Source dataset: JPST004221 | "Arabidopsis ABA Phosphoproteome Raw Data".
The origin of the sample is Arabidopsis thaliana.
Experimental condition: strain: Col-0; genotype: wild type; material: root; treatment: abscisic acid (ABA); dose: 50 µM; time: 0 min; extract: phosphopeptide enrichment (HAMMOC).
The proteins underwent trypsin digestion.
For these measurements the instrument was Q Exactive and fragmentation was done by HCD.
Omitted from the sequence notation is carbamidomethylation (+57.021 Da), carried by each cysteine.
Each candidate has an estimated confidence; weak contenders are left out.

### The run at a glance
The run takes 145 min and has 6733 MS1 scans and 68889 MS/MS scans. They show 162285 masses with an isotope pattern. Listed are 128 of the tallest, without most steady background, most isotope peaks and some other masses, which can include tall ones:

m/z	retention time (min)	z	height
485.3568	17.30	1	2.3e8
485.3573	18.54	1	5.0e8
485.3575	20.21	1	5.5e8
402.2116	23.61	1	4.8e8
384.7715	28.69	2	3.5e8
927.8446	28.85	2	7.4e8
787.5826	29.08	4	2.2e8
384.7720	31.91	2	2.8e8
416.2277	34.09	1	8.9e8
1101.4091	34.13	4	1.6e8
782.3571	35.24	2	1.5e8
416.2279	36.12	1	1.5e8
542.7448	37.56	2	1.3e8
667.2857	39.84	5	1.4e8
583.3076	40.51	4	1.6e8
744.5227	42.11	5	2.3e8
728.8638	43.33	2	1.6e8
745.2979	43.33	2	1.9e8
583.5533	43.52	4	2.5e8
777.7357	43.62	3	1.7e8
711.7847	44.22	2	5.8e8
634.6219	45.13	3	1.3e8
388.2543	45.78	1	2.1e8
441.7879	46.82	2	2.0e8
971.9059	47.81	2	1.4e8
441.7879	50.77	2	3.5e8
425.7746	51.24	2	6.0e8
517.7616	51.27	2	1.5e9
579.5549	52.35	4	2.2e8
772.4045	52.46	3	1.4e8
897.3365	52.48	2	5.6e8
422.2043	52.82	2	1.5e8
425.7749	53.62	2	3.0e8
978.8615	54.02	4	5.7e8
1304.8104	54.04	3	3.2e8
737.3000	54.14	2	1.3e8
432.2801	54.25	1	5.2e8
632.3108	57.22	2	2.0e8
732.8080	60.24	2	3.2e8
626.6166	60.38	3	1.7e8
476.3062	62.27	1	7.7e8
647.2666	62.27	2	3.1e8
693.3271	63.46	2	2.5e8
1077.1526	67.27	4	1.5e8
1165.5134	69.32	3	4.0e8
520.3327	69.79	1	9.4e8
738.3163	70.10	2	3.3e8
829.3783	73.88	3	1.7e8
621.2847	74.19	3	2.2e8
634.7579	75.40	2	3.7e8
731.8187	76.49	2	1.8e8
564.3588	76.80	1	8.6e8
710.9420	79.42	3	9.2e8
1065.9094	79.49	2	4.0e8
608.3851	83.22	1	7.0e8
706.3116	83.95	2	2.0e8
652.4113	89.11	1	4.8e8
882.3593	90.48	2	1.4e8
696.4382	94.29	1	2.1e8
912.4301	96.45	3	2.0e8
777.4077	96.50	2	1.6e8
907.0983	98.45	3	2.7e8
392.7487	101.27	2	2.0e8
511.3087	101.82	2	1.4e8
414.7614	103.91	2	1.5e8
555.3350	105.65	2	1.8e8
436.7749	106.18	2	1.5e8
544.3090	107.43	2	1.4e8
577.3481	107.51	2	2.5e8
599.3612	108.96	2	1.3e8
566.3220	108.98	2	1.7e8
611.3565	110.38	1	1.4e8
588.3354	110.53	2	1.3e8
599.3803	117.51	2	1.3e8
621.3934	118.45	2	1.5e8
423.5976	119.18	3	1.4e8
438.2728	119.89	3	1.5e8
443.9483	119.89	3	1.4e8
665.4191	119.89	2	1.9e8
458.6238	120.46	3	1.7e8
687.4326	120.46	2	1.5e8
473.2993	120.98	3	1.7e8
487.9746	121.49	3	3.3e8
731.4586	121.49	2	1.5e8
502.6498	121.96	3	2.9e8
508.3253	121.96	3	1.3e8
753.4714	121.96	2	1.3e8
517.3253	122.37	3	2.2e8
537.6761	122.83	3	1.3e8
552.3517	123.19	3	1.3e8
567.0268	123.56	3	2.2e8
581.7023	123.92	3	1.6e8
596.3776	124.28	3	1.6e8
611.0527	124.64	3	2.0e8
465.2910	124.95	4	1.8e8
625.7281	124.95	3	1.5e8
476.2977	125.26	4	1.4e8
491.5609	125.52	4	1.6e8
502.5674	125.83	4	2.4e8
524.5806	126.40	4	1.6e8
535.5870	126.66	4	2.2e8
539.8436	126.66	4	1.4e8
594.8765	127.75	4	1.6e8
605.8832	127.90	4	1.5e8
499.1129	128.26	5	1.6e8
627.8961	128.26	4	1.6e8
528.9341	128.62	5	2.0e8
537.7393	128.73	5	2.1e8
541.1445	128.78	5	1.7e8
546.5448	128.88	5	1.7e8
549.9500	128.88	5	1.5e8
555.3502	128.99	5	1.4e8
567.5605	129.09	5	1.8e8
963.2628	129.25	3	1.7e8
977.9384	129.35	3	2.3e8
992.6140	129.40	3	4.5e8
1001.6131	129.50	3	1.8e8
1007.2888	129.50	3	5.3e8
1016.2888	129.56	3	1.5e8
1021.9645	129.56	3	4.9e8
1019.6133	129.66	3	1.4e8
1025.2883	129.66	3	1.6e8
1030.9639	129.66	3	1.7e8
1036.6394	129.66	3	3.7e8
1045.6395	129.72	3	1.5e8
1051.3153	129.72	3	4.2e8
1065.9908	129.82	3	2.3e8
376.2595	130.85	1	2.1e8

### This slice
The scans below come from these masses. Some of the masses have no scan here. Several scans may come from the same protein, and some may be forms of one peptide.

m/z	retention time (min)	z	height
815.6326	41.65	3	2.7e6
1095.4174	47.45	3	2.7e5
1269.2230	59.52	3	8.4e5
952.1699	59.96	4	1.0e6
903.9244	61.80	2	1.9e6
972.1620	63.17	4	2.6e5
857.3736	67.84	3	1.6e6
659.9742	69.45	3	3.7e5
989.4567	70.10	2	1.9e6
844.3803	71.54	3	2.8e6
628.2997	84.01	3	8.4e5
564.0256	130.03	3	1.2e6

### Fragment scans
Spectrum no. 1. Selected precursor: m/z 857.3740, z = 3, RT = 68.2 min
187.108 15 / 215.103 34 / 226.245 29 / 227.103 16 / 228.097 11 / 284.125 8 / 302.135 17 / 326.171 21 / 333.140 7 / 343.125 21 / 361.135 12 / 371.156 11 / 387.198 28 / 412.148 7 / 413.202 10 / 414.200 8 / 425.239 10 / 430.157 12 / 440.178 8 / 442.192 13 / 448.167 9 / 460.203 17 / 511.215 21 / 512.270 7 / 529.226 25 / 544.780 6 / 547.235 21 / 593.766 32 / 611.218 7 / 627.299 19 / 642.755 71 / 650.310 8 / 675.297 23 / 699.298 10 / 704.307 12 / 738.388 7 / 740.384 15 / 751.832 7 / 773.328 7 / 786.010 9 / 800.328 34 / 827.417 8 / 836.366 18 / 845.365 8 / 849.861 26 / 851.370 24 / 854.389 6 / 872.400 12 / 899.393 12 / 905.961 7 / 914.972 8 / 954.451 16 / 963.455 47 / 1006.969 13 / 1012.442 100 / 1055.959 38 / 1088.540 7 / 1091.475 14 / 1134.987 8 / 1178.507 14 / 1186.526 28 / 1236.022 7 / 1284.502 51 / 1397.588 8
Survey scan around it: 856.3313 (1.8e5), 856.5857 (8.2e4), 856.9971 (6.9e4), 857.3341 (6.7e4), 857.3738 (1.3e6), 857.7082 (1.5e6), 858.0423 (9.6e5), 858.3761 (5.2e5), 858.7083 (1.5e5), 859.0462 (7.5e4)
Peaks accounted for:
y3 +PDR 387.20
y5 +GS(+79.97) 611.22
y7 +PK 836.37
y11 1284.50
y11(2+) 642.76
y12 +L 1397.59
y12(2+) 699.30
y14(2+) +SD 800.33
y15(2+) +V 849.86
y16(2+) +V 899.39
y18(2+) +PE 1012.44
y19(2+) +S 1055.96
y20(2+) +A 1091.48
y21(2+) +S 1134.99
y22(2+) +S 1178.51
y22(3+) 786.01
y23(2+) +D 1236.02
b2 +VD 215.10
b3 +S 302.14
b5 +SA 460.20
b6 +S 547.24
b8 +PE 773.33
b9 +V 872.40
y7-H3PO4 738.39
y11-H3PO4 1186.53
y11-H3PO4(2+) 593.77
y12-H3PO4(2+) 650.31
y18-H3PO4(2+) 963.46
y19-H3PO4(2+) 1006.97
b3-H2O 284.13
b4-H2O 371.16
b5-H2O 442.19
b6-H2O 529.23
b9-H2O 854.39
a2 187.11
prec-H2O(3+) 851.37
internal PE 227.10
internal PEV 326.17
internal SSAS 333.14
internal DSSA 361.14
internal SPEV 413.20
internal PEVV 425.24
internal PEVVS 512.27
internal PEVVSD 627.30
Putative peptide: VDSSASPEVVSDLPPSS(+79.97)PKGS(+79.97)PDR
Estimated confidence: 85%
Competing matches: VDSSASPEVVSDLPPS(+79.97)SPKGS(+79.97)PDR (confidence 15%)
Localization is not certain.
Protein: Protein VASCULAR ASSOCIATED DEATH 1, chloroplastic (VAD1, F4HVW5)

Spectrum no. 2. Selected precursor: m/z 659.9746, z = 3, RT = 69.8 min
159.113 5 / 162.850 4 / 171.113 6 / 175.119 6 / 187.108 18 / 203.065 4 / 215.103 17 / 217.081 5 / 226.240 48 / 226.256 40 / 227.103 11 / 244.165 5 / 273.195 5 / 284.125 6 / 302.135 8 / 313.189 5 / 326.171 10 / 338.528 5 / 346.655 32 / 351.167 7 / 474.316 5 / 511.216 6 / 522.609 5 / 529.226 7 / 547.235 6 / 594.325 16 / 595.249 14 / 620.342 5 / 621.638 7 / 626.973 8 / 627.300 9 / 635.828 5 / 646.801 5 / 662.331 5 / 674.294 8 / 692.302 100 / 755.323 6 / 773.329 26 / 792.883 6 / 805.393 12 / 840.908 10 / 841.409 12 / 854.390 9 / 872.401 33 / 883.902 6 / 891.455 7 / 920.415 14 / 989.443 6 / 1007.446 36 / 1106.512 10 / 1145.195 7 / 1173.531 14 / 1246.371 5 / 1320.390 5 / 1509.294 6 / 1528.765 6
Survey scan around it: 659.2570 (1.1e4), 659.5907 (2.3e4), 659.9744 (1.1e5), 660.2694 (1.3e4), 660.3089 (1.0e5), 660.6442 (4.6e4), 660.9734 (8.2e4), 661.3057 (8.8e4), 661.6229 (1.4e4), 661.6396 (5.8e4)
Compared with scan 1, this peptide measures about 592.20 Da lighter. Recurring here: scan 1's b2, b3, b6, b8 and b9. Shifted by that mass, divided by the ion's charge: that scan's y7 to 244.17 (y2 here), y11 to 692.30 (y6 here), y11(2+) to 346.66 (y6(2+) here), y12 to 805.39 (y7 here).
Peaks accounted for:
y2 +PK 244.17
y5 +PSS(+79.97) 595.25
y6 +P 692.30
y6(2+) 346.66
y7 +L 805.39
y8 +D 920.42
y9 +S 1007.45
y10 +V 1106.51
b2 +VD 215.10
b3 +S 302.14
b6 +SAS 547.24
b8 +PE 773.33
b9 +V 872.40
b12 +VSD 1173.53
y3-H3PO4 313.19
y6-H3PO4 594.33
y6-H2O 674.29
y9-H2O 989.44
b3-H2O 284.13
b6-H2O 529.23
b8-H2O 755.32
b9-H2O 854.39
a2 187.11
internal DS 203.07
internal PE 227.10
internal PEV 326.17
internal PEVVSD 627.30
Putative peptide: VDSSASPEVVSDLPPSS(+79.97)PK
Estimated confidence: 95%
Competing matches: none found
Protein: Protein VASCULAR ASSOCIATED DEATH 1, chloroplastic (VAD1, F4HVW5)

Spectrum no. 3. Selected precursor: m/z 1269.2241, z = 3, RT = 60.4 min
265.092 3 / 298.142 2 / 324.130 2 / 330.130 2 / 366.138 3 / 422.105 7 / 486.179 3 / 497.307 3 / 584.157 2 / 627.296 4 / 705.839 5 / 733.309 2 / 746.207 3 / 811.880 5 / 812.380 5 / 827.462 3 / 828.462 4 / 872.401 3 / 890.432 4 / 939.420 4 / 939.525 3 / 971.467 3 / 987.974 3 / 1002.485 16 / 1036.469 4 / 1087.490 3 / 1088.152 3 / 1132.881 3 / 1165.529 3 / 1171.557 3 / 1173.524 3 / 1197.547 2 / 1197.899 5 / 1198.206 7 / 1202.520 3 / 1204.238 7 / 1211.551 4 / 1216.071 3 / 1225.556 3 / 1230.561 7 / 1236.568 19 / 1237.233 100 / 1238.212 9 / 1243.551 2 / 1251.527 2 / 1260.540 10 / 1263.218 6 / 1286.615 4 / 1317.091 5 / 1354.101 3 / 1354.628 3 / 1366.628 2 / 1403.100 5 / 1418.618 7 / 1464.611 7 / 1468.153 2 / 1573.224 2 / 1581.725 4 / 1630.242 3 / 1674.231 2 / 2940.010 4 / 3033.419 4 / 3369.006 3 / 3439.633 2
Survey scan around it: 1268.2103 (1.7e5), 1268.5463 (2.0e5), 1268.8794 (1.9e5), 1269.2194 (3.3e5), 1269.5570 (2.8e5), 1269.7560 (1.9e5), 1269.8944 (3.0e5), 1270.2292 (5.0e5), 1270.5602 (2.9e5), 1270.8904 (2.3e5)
Compared with scan 1, the neutral mass is about 1235.55 Da heavier. Shared peaks include that scan's b9. Moved by the same mass, divided by the ion's charge: that scan's y11(2+) to 1260.54 (y23(2+) here), y12(2+) to 1317.09 (y24(2+) here), y18(2+) to 1630.24 (y30(2+) here).
Peaks accounted for:
y10 1002.49
y13(2+) +RHD 705.84
y15(2+) +PD 811.88
y19(2+) 1036.47
y23(2+) 1260.54
y24(2+) +L 1317.09
y30(2+) 1630.24
b9 872.40
b10 +V 971.47
b12 +SD 1173.52
b13 +L 1286.62
y23-H3PO4(2+) 1211.55
y23-H2O(2+) 1251.53
prec-H3PO4(3+) 1236.57
prec-H2O(3+) 1263.22
internal PEVVSD 627.30
y15(2+) iso1 812.38
Putative peptide: VDSSASPEVVSDLPPSS(+79.97)PKGS(+79.97)PDRHDPSTSSPSPSR
Estimated confidence: 75%
Competing matches: VDSSASPEVVSDLPPS(+79.97)SPKGS(+79.97)PDRHDPSTSSPSPSR (confidence 10%)
Localization is not certain.
Protein: Protein VASCULAR ASSOCIATED DEATH 1, chloroplastic (VAD1, F4HVW5)

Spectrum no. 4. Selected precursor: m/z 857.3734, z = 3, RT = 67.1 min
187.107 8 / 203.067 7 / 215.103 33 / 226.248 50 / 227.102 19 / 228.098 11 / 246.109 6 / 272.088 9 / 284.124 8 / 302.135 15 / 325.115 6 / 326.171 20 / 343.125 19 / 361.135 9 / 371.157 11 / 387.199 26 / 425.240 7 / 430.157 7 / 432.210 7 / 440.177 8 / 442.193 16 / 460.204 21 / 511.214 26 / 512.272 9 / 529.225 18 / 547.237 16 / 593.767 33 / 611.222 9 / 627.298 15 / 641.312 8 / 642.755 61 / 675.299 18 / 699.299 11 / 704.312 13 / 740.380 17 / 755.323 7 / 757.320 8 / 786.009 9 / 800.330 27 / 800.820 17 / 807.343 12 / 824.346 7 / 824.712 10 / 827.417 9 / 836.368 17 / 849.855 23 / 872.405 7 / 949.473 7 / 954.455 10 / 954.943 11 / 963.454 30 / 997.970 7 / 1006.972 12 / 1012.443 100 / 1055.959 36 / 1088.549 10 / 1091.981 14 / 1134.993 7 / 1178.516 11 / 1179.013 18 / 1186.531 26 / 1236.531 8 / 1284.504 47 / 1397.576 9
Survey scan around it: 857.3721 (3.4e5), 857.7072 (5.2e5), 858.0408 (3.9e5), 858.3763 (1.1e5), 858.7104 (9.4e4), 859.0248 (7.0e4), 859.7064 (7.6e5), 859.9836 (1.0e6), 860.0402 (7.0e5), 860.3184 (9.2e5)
The same precursor as scan 1. The peaks in common include scan 1's y12(2+), y14(2+), y15(2+), y18(2+), y19(2+), y21(2+), y22(2+) and y22(3+).
Peaks accounted for:
y3 +PDR 387.20
y5 +GS(+79.97) 611.22
y7 +PK 836.37
y11 1284.50
y11(2+) 642.76
y12 +L 1397.58
y12(2+) 699.30
y14(2+) +SD 800.33
y15(2+) +V 849.86
y18(2+) +PEV 1012.44
y19(2+) +S 1055.96
y21(2+) +SA 1134.99
y22(2+) +S 1178.52
y22(3+) 786.01
y23(3+) +D 824.35
b2 +VD 215.10
b3 +S 302.14
b5 +SA 460.20
b6 +S 547.24
b9 +PEV 872.41
y11-H3PO4 1186.53
y11-H3PO4(2+) 593.77
y18-H3PO4(2+) 963.45
y19-H3PO4(2+) 1006.97
b3-H2O 284.12
b4-H2O 371.16
b5-H2O 442.19
b6-H2O 529.23
b8-H2O 755.32
a2 187.11
a5 432.21
prec-H3PO4(3+) 824.71
internal DS 203.07
internal PE 227.10
internal SSA-H2O 228.10
internal SSA 246.11
internal PEV 326.17
internal DSSA 361.14
internal PEVV 425.24
internal PEVVS 512.27
internal PEVVSD 627.30
y22(2+) iso1 1179.01
Putative peptide: VDSSASPEVVSDLPPSS(+79.97)PKGS(+79.97)PDR
Estimated confidence: 85%
Competing matches: VDSSASPEVVSDLPPS(+79.97)SPKGS(+79.97)PDR (confidence 15%)
Localization is not certain.
Protein: Protein VASCULAR ASSOCIATED DEATH 1, chloroplastic (VAD1, F4HVW5)

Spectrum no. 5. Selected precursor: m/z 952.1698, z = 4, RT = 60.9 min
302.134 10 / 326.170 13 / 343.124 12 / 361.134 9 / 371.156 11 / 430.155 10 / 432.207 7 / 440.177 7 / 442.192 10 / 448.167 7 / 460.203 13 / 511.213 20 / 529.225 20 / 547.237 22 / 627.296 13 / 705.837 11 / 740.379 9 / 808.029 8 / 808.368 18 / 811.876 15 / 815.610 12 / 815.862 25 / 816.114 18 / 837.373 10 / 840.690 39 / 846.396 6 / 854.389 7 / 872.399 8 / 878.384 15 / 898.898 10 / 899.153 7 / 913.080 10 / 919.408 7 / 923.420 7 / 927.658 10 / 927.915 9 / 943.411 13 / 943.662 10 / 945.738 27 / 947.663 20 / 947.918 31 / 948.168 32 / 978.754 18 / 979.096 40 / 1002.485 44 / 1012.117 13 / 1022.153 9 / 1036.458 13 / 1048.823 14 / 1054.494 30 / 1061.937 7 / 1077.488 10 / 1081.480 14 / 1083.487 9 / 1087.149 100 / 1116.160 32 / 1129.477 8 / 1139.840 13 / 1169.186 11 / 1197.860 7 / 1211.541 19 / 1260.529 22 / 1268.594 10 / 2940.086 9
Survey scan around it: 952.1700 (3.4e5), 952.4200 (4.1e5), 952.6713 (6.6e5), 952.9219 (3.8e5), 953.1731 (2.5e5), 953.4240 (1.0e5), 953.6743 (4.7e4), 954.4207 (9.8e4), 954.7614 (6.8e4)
Relative to scan 1, this peptide measures about 1235.55 Da heavier. Recurring here: that scan's b3, b5, b6 and b9. Moved by the same mass, divided by the ion's charge: that scan's y11(2+) to 1260.53 (y23(2+) here), y22(3+) to 1197.86 (y34(3+) here).
Peaks accounted for:
y10 1002.49
y13(2+) +RHD 705.84
y15(2+) +PD 811.88
y19(2+) 1036.46
y23(2+) 1260.53
y23(3+) 840.69
y24(3+) +L 878.38
y26(3+) +SD 945.74
y27(3+) +V 978.75
y30(3+) +PEV 1087.15
y31(3+) +S 1116.16
y32(3+) +A 1139.84
y34(3+) +SS 1197.86
b3 +VDS 302.13
b5 +SA 460.20
b6 +S 547.24
b9 +PEV 872.40
y16-H3PO4(2+) 846.40
y23-H3PO4(2+) 1211.54
b4-H2O 371.16
b5-H2O 442.19
b6-H2O 529.23
b9-H2O 854.39
b13-H2O 1268.59
a5 432.21
prec-H2O(4+) 947.66
prec-NH3(4+) 947.92
internal PEV 326.17
internal DSSA 361.13
internal PEVVSD 627.30
prec-NH3(4+) iso1 948.17
y27(3+) iso1 979.10
Putative peptide: VDSSASPEVVSDLPPSS(+79.97)PKGS(+79.97)PDRHDPSTSSPSPSR
Estimated confidence: 75%
Competing matches: VDSSASPEVVSDLPPS(+79.97)SPKGS(+79.97)PDRHDPSTSSPSPSR (confidence 15%)
Localization is not certain.
Protein: Protein VASCULAR ASSOCIATED DEATH 1, chloroplastic (VAD1, F4HVW5)

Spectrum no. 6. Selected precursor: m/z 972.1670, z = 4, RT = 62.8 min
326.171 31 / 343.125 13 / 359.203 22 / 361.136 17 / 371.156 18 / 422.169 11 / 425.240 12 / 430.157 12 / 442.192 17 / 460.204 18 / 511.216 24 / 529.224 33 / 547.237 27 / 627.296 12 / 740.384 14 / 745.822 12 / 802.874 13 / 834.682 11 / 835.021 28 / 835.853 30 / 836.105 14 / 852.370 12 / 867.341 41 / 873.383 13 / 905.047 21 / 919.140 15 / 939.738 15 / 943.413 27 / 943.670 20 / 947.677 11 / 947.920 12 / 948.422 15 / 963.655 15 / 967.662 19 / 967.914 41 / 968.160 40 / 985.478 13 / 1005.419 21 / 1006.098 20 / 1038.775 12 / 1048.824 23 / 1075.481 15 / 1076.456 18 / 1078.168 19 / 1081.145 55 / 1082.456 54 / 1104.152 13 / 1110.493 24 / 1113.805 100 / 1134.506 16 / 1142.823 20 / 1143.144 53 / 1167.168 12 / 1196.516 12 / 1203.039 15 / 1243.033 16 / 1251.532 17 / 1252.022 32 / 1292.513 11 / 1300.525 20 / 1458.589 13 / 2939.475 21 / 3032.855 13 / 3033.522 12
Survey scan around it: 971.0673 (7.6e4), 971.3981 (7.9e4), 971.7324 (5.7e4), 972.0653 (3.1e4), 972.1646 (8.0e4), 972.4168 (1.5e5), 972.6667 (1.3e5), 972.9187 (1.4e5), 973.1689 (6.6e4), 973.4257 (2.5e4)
Peaks accounted for:
y3 +PSR 359.20
y10 1082.46
y13(2+) +RHD 745.82
y19(2+) 1076.46
y23(2+) 1300.53
y23(3+) 867.34
y24(3+) +L 905.05
y27(3+) +VSD 1005.42
y30(3+) +PEV 1113.81
y31(3+) +S 1142.82
b5 460.20
b6 +S 547.24
y15-H3PO4(2+) 802.87
y23-H3PO4(2+) 1251.53
b4-H2O 371.16
b5-H2O 442.19
b6-H2O 529.22
prec-H3PO4(4+) 947.68
prec-H2O(4+) 967.66
prec-NH3(4+) 967.91
internal PEV 326.17
internal DSSA 361.14
internal PEVV 425.24
internal PEVVSD 627.30
prec-H3PO4(4+) iso1 947.92
prec-NH3(4+) iso1 968.16
Putative peptide: VDSSASPEVVSDLPPS(+79.97)SPKGS(+79.97)PDRHDPSTSS(+79.97)PSPSR
Estimated confidence: 35%
Competing matches: VDSSASPEVVSDLPPS(+79.97)SPKGS(+79.97)PDRHDPSTSSPS(+79.97)PSR (confidence 25%); VDSSASPEVVSDLPPS(+79.97)SPKGS(+79.97)PDRHDPSTS(+79.97)SPSPSR (confidence 10%); VDSSASPEVVSDLPPSS(+79.97)PKGS(+79.97)PDRHDPS(+79.97)TSSPSPSR (confidence 10%)
Localization is not certain.
Protein: Protein VASCULAR ASSOCIATED DEATH 1, chloroplastic (VAD1, F4HVW5)

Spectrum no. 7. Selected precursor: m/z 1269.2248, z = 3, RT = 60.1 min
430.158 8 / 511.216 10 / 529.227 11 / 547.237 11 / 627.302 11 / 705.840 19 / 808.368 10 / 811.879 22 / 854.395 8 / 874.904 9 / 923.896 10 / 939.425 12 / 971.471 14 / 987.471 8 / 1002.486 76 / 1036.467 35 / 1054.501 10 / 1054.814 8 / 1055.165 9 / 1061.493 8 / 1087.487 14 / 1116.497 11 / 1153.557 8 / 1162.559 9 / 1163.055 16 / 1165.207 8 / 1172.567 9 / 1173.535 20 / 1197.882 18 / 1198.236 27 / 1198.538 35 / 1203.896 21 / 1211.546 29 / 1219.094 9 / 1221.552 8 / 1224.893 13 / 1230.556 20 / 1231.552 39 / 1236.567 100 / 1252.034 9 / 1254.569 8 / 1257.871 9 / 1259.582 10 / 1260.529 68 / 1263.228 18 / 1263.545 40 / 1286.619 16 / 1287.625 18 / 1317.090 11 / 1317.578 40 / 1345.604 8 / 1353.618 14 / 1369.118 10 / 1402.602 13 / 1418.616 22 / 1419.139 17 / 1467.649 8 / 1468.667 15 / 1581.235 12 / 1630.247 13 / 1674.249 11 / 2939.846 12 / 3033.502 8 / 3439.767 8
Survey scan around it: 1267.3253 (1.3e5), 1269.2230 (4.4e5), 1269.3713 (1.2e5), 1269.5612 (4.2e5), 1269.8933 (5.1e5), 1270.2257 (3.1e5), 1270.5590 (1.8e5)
Relative to scan 1, the neutral mass is about 1235.55 Da heavier. Recurring here: scan 1's b6. Shifted by that mass, divided by the ion's charge: scan 1's y11(2+) to 1260.53 (y23(2+) here), y12(2+) to 1317.09 (y24(2+) here), y15(2+) to 1467.65 (y27(2+) here), y18(2+) to 1630.25 (y30(2+) here).
Peaks accounted for:
y10 1002.49
y12 +HD 1254.57
y13(2+) +R 705.84
y15(2+) +PD 811.88
y17(2+) +GS(+79.97) 923.90
y19(2+) +PK 1036.47
y23(2+) 1260.53
y24(2+) +L 1317.09
y27(2+) +VSD 1467.65
y30(2+) +PEV 1630.25
b6 547.24
b10 971.47
b12 +SD 1173.54
b13 +L 1286.62
b26(2+) 1402.60
y17-H3PO4(2+) 874.90
y19-H3PO4(2+) 987.47
y23-H3PO4(2+) 1211.55
y23-NH3(2+) 1252.03
y26-H3PO4(2+) 1369.12
y30-H3PO4(2+) 1581.24
b6-H2O 529.23
b9-H2O 854.40
b26-H3PO4(2+) 1353.62
prec-H3PO4(3+) 1236.57
prec-H2O(3+) 1263.23
prec-NH3(3+) 1263.55
internal PEVVSD 627.30
b13 iso1 1287.63
Putative peptide: VDSSASPEVVSDLPPSS(+79.97)PKGS(+79.97)PDRHDPSTSSPSPSR
Estimated confidence: 80%
Competing matches: VDSSASPEVVSDLPPS(+79.97)SPKGS(+79.97)PDRHDPSTSSPSPSR (confidence 10%)
Localization is not certain.
Protein: Protein VASCULAR ASSOCIATED DEATH 1, chloroplastic (VAD1, F4HVW5)

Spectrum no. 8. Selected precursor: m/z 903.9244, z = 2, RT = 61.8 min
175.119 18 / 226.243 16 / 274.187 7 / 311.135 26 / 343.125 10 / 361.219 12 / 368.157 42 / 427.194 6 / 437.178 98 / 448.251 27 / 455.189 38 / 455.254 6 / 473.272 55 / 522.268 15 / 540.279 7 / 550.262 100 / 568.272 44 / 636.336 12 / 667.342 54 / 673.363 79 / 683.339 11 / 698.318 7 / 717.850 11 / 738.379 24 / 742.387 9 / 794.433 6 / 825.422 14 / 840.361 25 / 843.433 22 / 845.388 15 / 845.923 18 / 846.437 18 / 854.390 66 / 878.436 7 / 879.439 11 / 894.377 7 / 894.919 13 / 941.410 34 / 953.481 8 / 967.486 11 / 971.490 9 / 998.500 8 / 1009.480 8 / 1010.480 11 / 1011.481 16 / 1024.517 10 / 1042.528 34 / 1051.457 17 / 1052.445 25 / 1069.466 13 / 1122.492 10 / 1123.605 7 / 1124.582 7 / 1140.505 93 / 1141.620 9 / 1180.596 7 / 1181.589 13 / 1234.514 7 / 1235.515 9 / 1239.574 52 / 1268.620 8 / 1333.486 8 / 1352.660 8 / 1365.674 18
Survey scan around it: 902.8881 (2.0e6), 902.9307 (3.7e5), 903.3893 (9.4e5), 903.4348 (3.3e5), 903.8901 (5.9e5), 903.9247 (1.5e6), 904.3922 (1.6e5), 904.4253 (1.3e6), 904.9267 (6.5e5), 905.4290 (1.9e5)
Peaks accounted for:
y1 +R 175.12
y2 +V 274.19
y3 +S 361.22
y4 +S 448.25
y7 +PGA 673.36
y8 +S(+79.97) 840.36
y9 +T 941.41
y10 +Q 1069.47
y11 +A 1140.51
y12 +V 1239.57
y13 +I 1352.66
b3 +(-17.03)-QAQ 311.14
b4 +G 368.16
b5 +S 455.19
b6 +I 568.27
b7 +V 667.34
b8 +A 738.38
b10 +QT 967.49
y8-H3PO4 742.39
y9-H3PO4 843.43
y10-H3PO4 971.49
y10-H2O 1051.46
y10-NH3 1052.45
y11-H3PO4 1042.53
y11-H2O 1122.49
b5-H2O 437.18
b6-H2O 550.26
a5 427.19
a6 540.28
prec-H2O(2+) 894.92
Putative peptide: (-17.03)-QAQGSIVAQTS(+79.97)PGASSVR
Estimated confidence: 99%
Competing matches: none found
Protein: Basic leucine zipper 25 (BZIP25, Q9M1G6)

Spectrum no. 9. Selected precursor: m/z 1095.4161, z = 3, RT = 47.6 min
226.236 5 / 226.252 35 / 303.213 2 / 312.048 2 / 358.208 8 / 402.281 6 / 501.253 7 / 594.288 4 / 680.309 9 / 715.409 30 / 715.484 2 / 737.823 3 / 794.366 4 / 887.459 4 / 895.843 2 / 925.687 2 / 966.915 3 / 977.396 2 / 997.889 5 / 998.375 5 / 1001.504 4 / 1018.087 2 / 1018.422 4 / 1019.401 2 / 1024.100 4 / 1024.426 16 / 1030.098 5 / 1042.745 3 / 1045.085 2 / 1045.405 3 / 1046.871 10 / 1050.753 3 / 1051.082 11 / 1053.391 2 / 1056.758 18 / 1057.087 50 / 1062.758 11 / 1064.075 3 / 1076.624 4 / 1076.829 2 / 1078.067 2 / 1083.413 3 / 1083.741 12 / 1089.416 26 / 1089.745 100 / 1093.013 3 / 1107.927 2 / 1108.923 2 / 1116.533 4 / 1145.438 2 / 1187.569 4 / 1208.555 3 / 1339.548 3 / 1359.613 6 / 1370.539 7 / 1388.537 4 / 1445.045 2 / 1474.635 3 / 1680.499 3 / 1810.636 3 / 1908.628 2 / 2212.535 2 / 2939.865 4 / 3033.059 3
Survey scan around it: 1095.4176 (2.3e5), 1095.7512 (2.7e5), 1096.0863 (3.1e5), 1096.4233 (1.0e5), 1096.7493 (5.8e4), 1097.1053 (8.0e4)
Peaks accounted for:
y2 +KR 303.21
y3 +V 402.28
y6 +PTD 715.41
y6(2+) 358.21
y8 +GD 887.46
y9 +N 1001.50
y9(2+) 501.25
y10 +D 1116.53
y11 +A 1187.57
y11(2+) 594.29
y13 +GD 1359.61
y13(2+) 680.31
y14 +D 1474.64
y14(2+) 737.82
y15(2+) +L 794.37
y18(2+) +DDD 966.92
y19(2+) +D 1024.43
y20(2+) +S(+79.97) 1107.93
b15 1810.64
b9-NH3 1053.39
b14-NH3 1680.50
b16-NH3 1908.63
prec-H3PO4(3+) 1062.76
prec-H2O(3+) 1089.42
prec-NH3(3+) 1089.75
Putative peptide: QTS(+79.97)ISSRDDS(+79.97)DDDDLDGDADNGDPTDVKR
Estimated confidence: 40%
Competing matches: QT(+79.97)SISSRDDS(+79.97)DDDDLDGDADNGDPTDVKR (confidence 20%); QTSIS(+79.97)SRDDS(+79.97)DDDDLDGDADNGDPTDVKR (confidence 15%); QTSISS(+79.97)RDDS(+79.97)DDDDLDGDADNGDPTDVKR (confidence 10%)
Localization is not certain.
Protein: Basic leucine zipper 25 (BZIP25, Q9M1G6)

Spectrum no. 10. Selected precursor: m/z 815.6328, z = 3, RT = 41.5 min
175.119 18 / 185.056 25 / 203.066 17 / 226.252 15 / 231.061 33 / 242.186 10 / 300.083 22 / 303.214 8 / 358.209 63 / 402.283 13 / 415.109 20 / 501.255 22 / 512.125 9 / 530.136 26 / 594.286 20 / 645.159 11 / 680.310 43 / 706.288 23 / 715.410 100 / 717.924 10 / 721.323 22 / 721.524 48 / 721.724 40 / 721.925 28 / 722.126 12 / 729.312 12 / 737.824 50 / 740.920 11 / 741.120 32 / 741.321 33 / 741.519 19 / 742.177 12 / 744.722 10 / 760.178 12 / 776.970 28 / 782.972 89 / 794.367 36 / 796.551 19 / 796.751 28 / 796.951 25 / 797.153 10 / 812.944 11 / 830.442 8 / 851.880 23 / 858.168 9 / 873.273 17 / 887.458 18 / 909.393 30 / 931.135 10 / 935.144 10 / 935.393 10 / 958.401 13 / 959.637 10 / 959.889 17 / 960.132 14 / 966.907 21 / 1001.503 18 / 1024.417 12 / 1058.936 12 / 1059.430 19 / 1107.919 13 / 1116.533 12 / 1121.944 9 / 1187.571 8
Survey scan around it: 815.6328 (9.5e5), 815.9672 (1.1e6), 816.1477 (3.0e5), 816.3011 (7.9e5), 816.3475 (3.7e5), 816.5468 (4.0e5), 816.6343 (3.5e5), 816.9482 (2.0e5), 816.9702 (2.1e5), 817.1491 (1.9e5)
Peaks accounted for:
y1 +R 175.12
y2 +K 303.21
y3 +V 402.28
y6 +PTD 715.41
y6(2+) 358.21
y7 +D 830.44
y8 +G 887.46
y9 +N 1001.50
y9(2+) 501.26
y10 +D 1116.53
y11 +A 1187.57
y11(2+) 594.29
y13(2+) +GD 680.31
y14(2+) +D 737.82
y15(2+) +L 794.37
y16(2+) +D 851.88
y17(2+) +D 909.39
y18(2+) +D 966.91
y19(2+) +D 1024.42
y20(2+) +S(+79.97) 1107.92
b2 +DD 231.06
b7 858.17
y14-NH3(2+) 729.31
y18-NH3(2+) 958.40
y20-H3PO4(2+) 1058.94
b3-H3PO4 300.08
b4-H3PO4 415.11
b5-H3PO4 530.14
b6-H3PO4 645.16
b8-H3PO4 873.27
a2 203.07
prec-H3PO4(3+) 782.97
y20-H3PO4(2+) iso1 1059.43
Putative peptide: DDS(+79.97)DDDDLDGDADNGDPTDVKR
Estimated confidence: 99%
Competing matches: none found
Protein: Basic leucine zipper 25 (BZIP25, Q9M1G6)

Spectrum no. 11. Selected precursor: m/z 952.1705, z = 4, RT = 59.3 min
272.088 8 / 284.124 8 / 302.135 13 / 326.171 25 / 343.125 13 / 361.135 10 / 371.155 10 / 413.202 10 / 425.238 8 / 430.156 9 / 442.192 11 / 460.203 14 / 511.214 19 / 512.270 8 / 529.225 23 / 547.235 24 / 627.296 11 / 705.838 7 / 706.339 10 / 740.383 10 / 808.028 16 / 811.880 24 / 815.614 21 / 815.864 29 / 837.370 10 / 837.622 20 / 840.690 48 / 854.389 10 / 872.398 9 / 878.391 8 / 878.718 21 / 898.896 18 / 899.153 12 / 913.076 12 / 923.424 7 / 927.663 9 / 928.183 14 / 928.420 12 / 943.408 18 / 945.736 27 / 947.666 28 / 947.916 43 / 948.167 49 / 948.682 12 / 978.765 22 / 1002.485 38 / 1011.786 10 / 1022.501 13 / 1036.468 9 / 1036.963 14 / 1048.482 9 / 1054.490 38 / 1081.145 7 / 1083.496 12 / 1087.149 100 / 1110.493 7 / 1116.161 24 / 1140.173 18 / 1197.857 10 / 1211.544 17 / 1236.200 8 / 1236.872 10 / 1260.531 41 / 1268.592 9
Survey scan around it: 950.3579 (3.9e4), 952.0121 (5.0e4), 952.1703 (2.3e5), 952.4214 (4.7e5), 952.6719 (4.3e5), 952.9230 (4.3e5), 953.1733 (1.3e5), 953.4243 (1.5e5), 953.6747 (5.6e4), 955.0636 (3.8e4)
Relative to scan 1, this peptide measures about 1235.55 Da heavier. The peaks in common include that scan's b3, b5, b6 and b9. Shifted by that mass, divided by the ion's charge: scan 1's y11(2+) to 1260.53 (y23(2+) here), y22(3+) to 1197.86 (y34(3+) here).
Peaks accounted for:
y10 1002.49
y13(2+) +RHD 705.84
y15(2+) +PD 811.88
y19(2+) 1036.47
y23(2+) 1260.53
y23(3+) 840.69
y24(3+) +L 878.39
y26(3+) +SD 945.74
y27(3+) +V 978.77
y28(3+) +V 1011.79
y30(3+) +PE 1087.15
y31(3+) +S 1116.16
y34(3+) +SSA 1197.86
y35(3+) +D 1236.20
b3 +VDS 302.14
b5 +SA 460.20
b6 +S 547.24
b9 +PEV 872.40
y23-H3PO4(2+) 1211.54
b3-H2O 284.12
b4-H2O 371.16
b5-H2O 442.19
b6-H2O 529.23
b9-H2O 854.39
b13-H2O 1268.59
prec-H2O(4+) 947.67
prec-NH3(4+) 947.92
internal PEV 326.17
internal DSSA 361.14
internal SPEV 413.20
internal PEVV 425.24
internal PEVVS 512.27
internal PEVVSD 627.30
y13(2+) iso1 706.34
y24(3+) iso1 878.72
prec-NH3(4+) iso1 948.17
y19(2+) iso1 1036.96
Putative peptide: VDSSASPEVVSDLPPSS(+79.97)PKGS(+79.97)PDRHDPSTSSPSPSR
Estimated confidence: 70%
Competing matches: VDSSASPEVVSDLPPS(+79.97)SPKGS(+79.97)PDRHDPSTSSPSPSR (confidence 15%); VDSSASPEVVSDLPPS(+79.97)S(+79.97)PKGSPDRHDPSTSSPSPSR (confidence 5%)
Localization is not certain.
Protein: Protein VASCULAR ASSOCIATED DEATH 1, chloroplastic (VAD1, F4HVW5)

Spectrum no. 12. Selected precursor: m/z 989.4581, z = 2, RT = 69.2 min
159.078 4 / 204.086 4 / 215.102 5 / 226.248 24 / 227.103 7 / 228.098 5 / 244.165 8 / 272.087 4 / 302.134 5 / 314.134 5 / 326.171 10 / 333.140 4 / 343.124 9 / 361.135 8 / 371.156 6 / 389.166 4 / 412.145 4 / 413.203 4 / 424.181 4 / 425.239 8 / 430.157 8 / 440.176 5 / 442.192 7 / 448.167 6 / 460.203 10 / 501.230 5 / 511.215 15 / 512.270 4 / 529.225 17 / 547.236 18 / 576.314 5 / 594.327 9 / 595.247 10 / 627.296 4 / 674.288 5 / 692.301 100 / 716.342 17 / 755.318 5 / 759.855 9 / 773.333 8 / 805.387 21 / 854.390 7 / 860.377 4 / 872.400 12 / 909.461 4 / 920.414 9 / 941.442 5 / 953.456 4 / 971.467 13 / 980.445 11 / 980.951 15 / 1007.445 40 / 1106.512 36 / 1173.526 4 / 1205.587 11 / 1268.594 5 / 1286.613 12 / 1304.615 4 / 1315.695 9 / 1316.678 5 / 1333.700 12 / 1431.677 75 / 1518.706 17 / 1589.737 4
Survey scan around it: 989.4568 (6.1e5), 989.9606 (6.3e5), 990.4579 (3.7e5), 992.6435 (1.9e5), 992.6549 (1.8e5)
Same neutral mass as scan 2, at another charge. The peaks in common include scan 2's b12, y2, y5, y6, y7, y8, y9 and y10.
Peaks accounted for:
y2 +PK 244.17
y5 +PSS(+79.97) 595.25
y6 +P 692.30
y7 +L 805.39
y8 +D 920.41
y9 +S 1007.45
y10 +V 1106.51
y11 +V 1205.59
y13 +PE 1431.68
y13(2+) 716.34
y14 +S 1518.71
y14(2+) 759.86
y15 +A 1589.74
b2 +VD 215.10
b3 +S 302.13
b4 +S 389.17
b5 +A 460.20
b6 +S 547.24
b8 +PE 773.33
b9 +V 872.40
b10 +V 971.47
b12 +SD 1173.53
b13 +L 1286.61
y6-H3PO4 594.33
y6-H2O 674.29
y9-H3PO4 909.46
y13-H3PO4 1333.70
b4-H2O 371.16
b5-H2O 442.19
b6-H2O 529.23
b8-H2O 755.32
b9-H2O 854.39
b10-H2O 953.46
b13-H2O 1268.59
prec-H2O(2+) 980.45
prec-NH3(2+) 980.95
internal SA 159.08
internal PE 227.10
internal SPE 314.13
internal PEV 326.17
internal SSAS 333.14
internal DSSA 361.14
internal SPEV 413.20
internal PEVV 425.24
internal PEVVS 512.27
internal PEVVSD 627.30
Putative peptide: VDSSASPEVVSDLPPSS(+79.97)PK
Estimated confidence: 80%
Competing matches: VDSSASPEVVSDLPPS(+79.97)SPK (confidence 20%)
Localization is not certain.
Protein: Protein VASCULAR ASSOCIATED DEATH 1, chloroplastic (VAD1, F4HVW5)

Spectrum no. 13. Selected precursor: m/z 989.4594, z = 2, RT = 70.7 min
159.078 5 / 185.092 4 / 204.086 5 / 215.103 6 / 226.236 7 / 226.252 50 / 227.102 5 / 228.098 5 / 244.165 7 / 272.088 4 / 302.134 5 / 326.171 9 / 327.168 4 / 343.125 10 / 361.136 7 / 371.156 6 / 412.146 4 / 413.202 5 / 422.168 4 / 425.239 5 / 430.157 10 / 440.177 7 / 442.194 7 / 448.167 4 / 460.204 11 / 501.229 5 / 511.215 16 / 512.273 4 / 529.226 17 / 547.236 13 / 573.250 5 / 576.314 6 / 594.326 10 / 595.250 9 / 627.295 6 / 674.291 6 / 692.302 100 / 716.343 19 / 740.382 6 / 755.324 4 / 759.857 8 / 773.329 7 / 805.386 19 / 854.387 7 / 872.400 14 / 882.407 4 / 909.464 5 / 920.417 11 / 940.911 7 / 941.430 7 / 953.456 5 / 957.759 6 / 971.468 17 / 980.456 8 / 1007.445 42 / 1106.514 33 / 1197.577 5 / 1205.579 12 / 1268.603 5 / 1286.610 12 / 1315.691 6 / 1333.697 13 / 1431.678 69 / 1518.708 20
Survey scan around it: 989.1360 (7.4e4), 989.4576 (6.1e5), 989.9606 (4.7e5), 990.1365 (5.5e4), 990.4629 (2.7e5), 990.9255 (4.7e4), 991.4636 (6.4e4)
The same neutral mass as scan 2, at another charge. Shared peaks include that scan's b9, y2, y5, y6, y7, y8, y9 and y10.
Peaks accounted for:
y2 +PK 244.17
y5 +PSS(+79.97) 595.25
y6 +P 692.30
y7 +L 805.39
y8 +D 920.42
y9 +S 1007.45
y10 +V 1106.51
y11 +V 1205.58
y13 +PE 1431.68
y13(2+) 716.34
y14 +S 1518.71
y14(2+) 759.86
y17(2+) +SSA 882.41
b2 +VD 215.10
b3 +S 302.13
b5 +SA 460.20
b6 +S 547.24
b8 +PE 773.33
b9 +V 872.40
b10 +V 971.47
b13 +SDL 1286.61
y6-H3PO4 594.33
y6-H2O 674.29
y9-H3PO4 909.46
y13-H3PO4 1333.70
b4-H2O 371.16
b5-H2O 442.19
b6-H2O 529.23
b8-H2O 755.32
b9-H2O 854.39
b10-H2O 953.46
b13-H2O 1268.60
prec-H2O(2+) 980.46
internal SA 159.08
internal SP 185.09
internal PE 227.10
internal PEV 326.17
internal DSSA 361.14
internal SPEV 413.20
internal PEVV 425.24
internal PEVVS 512.27
internal PEVVSD 627.30
Putative peptide: VDSSASPEVVSDLPPSS(+79.97)PK
Estimated confidence: 80%
Competing matches: VDSSASPEVVSDLPPS(+79.97)SPK (confidence 20%)
Localization is not certain.
Protein: Protein VASCULAR ASSOCIATED DEATH 1, chloroplastic (VAD1, F4HVW5)

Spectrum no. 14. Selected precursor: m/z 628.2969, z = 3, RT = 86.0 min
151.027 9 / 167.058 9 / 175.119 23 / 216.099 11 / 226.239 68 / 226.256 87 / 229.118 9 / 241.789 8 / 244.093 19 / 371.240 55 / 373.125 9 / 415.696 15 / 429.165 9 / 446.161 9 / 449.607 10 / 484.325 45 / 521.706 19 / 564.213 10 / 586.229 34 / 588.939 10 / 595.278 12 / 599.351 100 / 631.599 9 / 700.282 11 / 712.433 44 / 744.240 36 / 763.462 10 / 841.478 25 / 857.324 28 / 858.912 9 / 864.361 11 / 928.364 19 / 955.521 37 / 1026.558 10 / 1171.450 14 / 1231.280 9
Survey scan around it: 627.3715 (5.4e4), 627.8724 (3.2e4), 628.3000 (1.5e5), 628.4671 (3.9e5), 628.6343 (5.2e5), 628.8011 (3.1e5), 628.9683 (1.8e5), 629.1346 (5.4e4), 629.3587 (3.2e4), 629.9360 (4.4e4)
Peaks accounted for:
y1 +R 175.12
y3 +PV 371.24
y4 +I 484.33
y5 +D 599.35
y6 +L 712.43
y7 +E 841.48
y8 +N 955.52
y9 +A 1026.56
b6 744.24
b7 +L 857.32
b7(2+) 429.17
b8 +A 928.36
b9(2+) +N 521.71
b10 +E 1171.45
b10(2+) 586.23
b12(2+) +LD 700.28
b8-CH4SO 864.36
b8-H3PO4(2+) 415.70
internal NE-CO 216.10
internal DL 229.12
internal NE 244.09
Putative peptide: ARSS(+79.97)M(+15.99)DLANELDIPVR
Estimated confidence: 50%
Competing matches: ARS(+79.97)SM(+15.99)DLANELDIPVR (confidence 45%)
Localization is not certain.
Protein: Protein VASCULAR ASSOCIATED DEATH 1, chloroplastic (VAD1, F4HVW5)

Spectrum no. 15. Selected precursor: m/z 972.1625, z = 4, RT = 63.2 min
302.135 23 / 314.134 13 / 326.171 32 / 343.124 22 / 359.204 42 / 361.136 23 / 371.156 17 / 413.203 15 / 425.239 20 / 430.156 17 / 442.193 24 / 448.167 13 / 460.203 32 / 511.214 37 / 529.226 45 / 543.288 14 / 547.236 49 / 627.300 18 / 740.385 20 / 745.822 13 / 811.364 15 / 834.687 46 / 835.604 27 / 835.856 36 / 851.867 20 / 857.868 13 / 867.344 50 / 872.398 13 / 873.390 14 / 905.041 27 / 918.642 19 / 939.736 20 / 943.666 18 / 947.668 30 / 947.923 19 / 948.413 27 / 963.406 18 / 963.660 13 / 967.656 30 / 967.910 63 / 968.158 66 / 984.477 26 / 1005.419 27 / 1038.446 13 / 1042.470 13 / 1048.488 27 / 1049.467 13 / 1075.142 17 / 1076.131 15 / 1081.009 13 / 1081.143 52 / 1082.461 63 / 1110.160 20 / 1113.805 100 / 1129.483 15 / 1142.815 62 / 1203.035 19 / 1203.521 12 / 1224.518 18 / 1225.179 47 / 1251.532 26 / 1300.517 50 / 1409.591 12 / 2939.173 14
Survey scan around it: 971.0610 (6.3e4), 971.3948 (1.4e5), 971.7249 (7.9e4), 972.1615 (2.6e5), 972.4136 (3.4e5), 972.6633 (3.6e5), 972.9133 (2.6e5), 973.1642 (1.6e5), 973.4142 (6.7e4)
Peaks accounted for:
y3 +PSR 359.20
y5 +PS 543.29
y10 1082.46
y13(2+) +RHD 745.82
y15(2+) +PD 851.87
y23(2+) 1300.52
y23(3+) 867.34
y24(3+) +L 905.04
y27(3+) +VSD 1005.42
y28(3+) +V 1038.45
y30(3+) +PE 1113.81
y31(3+) +S 1142.82
y34(3+) +SSA 1224.52
y34(4+) 918.64
b3 +VDS 302.14
b5 +SA 460.20
b6 +S 547.24
b9 +PEV 872.40
y10-H3PO4 984.48
y23-H3PO4(2+) 1251.53
b4-H2O 371.16
b5-H2O 442.19
b6-H2O 529.23
prec-H3PO4(4+) 947.67
prec-H2O(4+) 967.66
prec-NH3(4+) 967.91
internal SPE 314.13
internal PEV 326.17
internal DSSA 361.14
internal SPEV 413.20
internal PEVV 425.24
internal PEVVSD 627.30
prec-H3PO4(4+) iso1 947.92
prec-NH3(4+) iso1 968.16
Putative peptide: VDSSASPEVVSDLPPS(+79.97)S(+79.97)PKGSPDRHDPSTSS(+79.97)PSPSR
Estimated confidence: 40%
Competing matches: VDSSASPEVVSDLPPSS(+79.97)PKGS(+79.97)PDRHDPS(+79.97)TSSPSPSR (confidence 20%); VDSSASPEVVSDLPPS(+79.97)S(+79.97)PKGSPDRHDPSTS(+79.97)SPSPSR (confidence 15%); VDSSASPEVVSDLPPS(+79.97)S(+79.97)PKGSPDRHDPS(+79.97)TSSPSPSR (confidence 5%)
Localization is not certain.
Protein: Protein VASCULAR ASSOCIATED DEATH 1, chloroplastic (VAD1, F4HVW5), if the peptide is right

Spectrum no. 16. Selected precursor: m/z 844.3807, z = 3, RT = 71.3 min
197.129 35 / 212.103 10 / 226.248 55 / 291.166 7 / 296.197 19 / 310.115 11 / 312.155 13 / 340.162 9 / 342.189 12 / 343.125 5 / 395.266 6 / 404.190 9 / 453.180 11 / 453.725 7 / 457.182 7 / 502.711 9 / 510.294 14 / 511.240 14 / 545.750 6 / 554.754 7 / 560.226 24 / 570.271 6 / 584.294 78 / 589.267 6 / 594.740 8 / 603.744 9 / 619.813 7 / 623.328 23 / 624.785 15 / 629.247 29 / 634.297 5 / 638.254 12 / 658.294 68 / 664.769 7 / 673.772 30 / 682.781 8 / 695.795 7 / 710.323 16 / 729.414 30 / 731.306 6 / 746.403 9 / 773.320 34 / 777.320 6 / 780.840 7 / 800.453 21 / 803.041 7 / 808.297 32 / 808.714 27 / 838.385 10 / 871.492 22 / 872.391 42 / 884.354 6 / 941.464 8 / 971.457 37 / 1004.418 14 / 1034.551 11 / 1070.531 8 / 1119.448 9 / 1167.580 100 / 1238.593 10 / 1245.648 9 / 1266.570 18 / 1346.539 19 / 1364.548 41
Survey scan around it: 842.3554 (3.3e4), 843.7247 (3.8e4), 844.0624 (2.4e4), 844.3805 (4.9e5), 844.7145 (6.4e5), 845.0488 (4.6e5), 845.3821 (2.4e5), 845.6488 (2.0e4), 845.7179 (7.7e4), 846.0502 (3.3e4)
Peaks accounted for:
y5 658.29
y6 +D 773.32
y7 +V 872.39
y8 +V 971.46
y9 +V 1070.53
y10 +P 1167.58
y10(2+) 584.29
y11(2+) +A 619.81
b3 +NRA 342.19
b7 808.30
b8(2+) +P 453.18
b9 +V 1004.42
b9(2+) 502.71
b10 +D 1119.45
b10(2+) 560.23
b11(2+) +S 603.74
b13 +SA 1364.55
b13(2+) 682.78
b14(2+) +P 731.31
b15(2+) +V 780.84
b7-H3PO4 710.32
b8-H3PO4(2+) 404.19
b9-H3PO4(2+) 453.73
b10-H3PO4(2+) 511.24
b11-H3PO4(2+) 554.75
b11-H2O(2+) 594.74
b12-H2O(2+) 638.25
b13-H3PO4 1266.57
b13-H2O 1346.54
b13-H2O(2+) 673.77
internal PV 197.13
internal PN 212.10
internal PVV 296.20
internal DPV 312.16
internal PNQ 340.16
internal PVVV 395.27
internal PVVVD 510.29
Putative peptide: NRAPS(+79.97)SDPVDSSAPVVVDPNQYH
Estimated confidence: 50%
Competing matches: NRAPSS(+79.97)DPVDSSAPVVVDPNQYH (confidence 45%)
Localization is not certain.
Protein: Basic leucine zipper 25 (BZIP25, Q9M1G6)

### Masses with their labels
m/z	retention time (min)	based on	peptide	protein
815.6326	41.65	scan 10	DDS(+79.97)DDDDLDGDADNGDPTDVKR	BZIP25
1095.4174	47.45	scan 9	QTS(+79.97)ISSRDDS(+79.97)DDDDLDGDADNGDPTDVKR (site uncertain)	BZIP25
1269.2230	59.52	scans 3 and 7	VDSSASPEVVSDLPPSS(+79.97)PKGS(+79.97)PDRHDPSTSSPSPSR (site uncertain)	VAD1
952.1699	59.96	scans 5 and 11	VDSSASPEVVSDLPPSS(+79.97)PKGS(+79.97)PDRHDPSTSSPSPSR (site uncertain)	VAD1
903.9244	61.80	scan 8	(-17.03)-QAQGSIVAQTS(+79.97)PGASSVR	BZIP25
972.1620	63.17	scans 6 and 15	VDSSASPEVVSDLPPS(+79.97)S(+79.97)PKGSPDRHDPSTSS(+79.97)PSPSR (only a guess)	VAD1, if the peptide is right
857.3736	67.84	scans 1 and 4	VDSSASPEVVSDLPPSS(+79.97)PKGS(+79.97)PDR (site uncertain)	VAD1
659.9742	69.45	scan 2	VDSSASPEVVSDLPPSS(+79.97)PK	VAD1
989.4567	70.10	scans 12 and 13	VDSSASPEVVSDLPPSS(+79.97)PK (site uncertain)	VAD1
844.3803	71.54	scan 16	NRAPS(+79.97)SDPVDSSAPVVVDPNQYH (site uncertain)	BZIP25
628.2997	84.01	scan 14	ARSS(+79.97)M(+15.99)DLANELDIPVR (site uncertain)	VAD1
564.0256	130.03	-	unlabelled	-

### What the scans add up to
- Scans 1, 2, 3, 4, 5, 6, 7, 11, 12, 13 and 14: 4 peptides of Protein VASCULAR ASSOCIATED DEATH 1, chloroplastic (VAD1, F4HVW5). These scans cover residues 22-57 and 201-216 of its 598 residues. Scan 15 may belong here too.
- Scans 8, 9, 10 and 16: 4 peptides of Basic leucine zipper 25 (BZIP25, Q9M1G6). These scans cover residues 113-135, 170-187 and 204-232 of its 403 residues.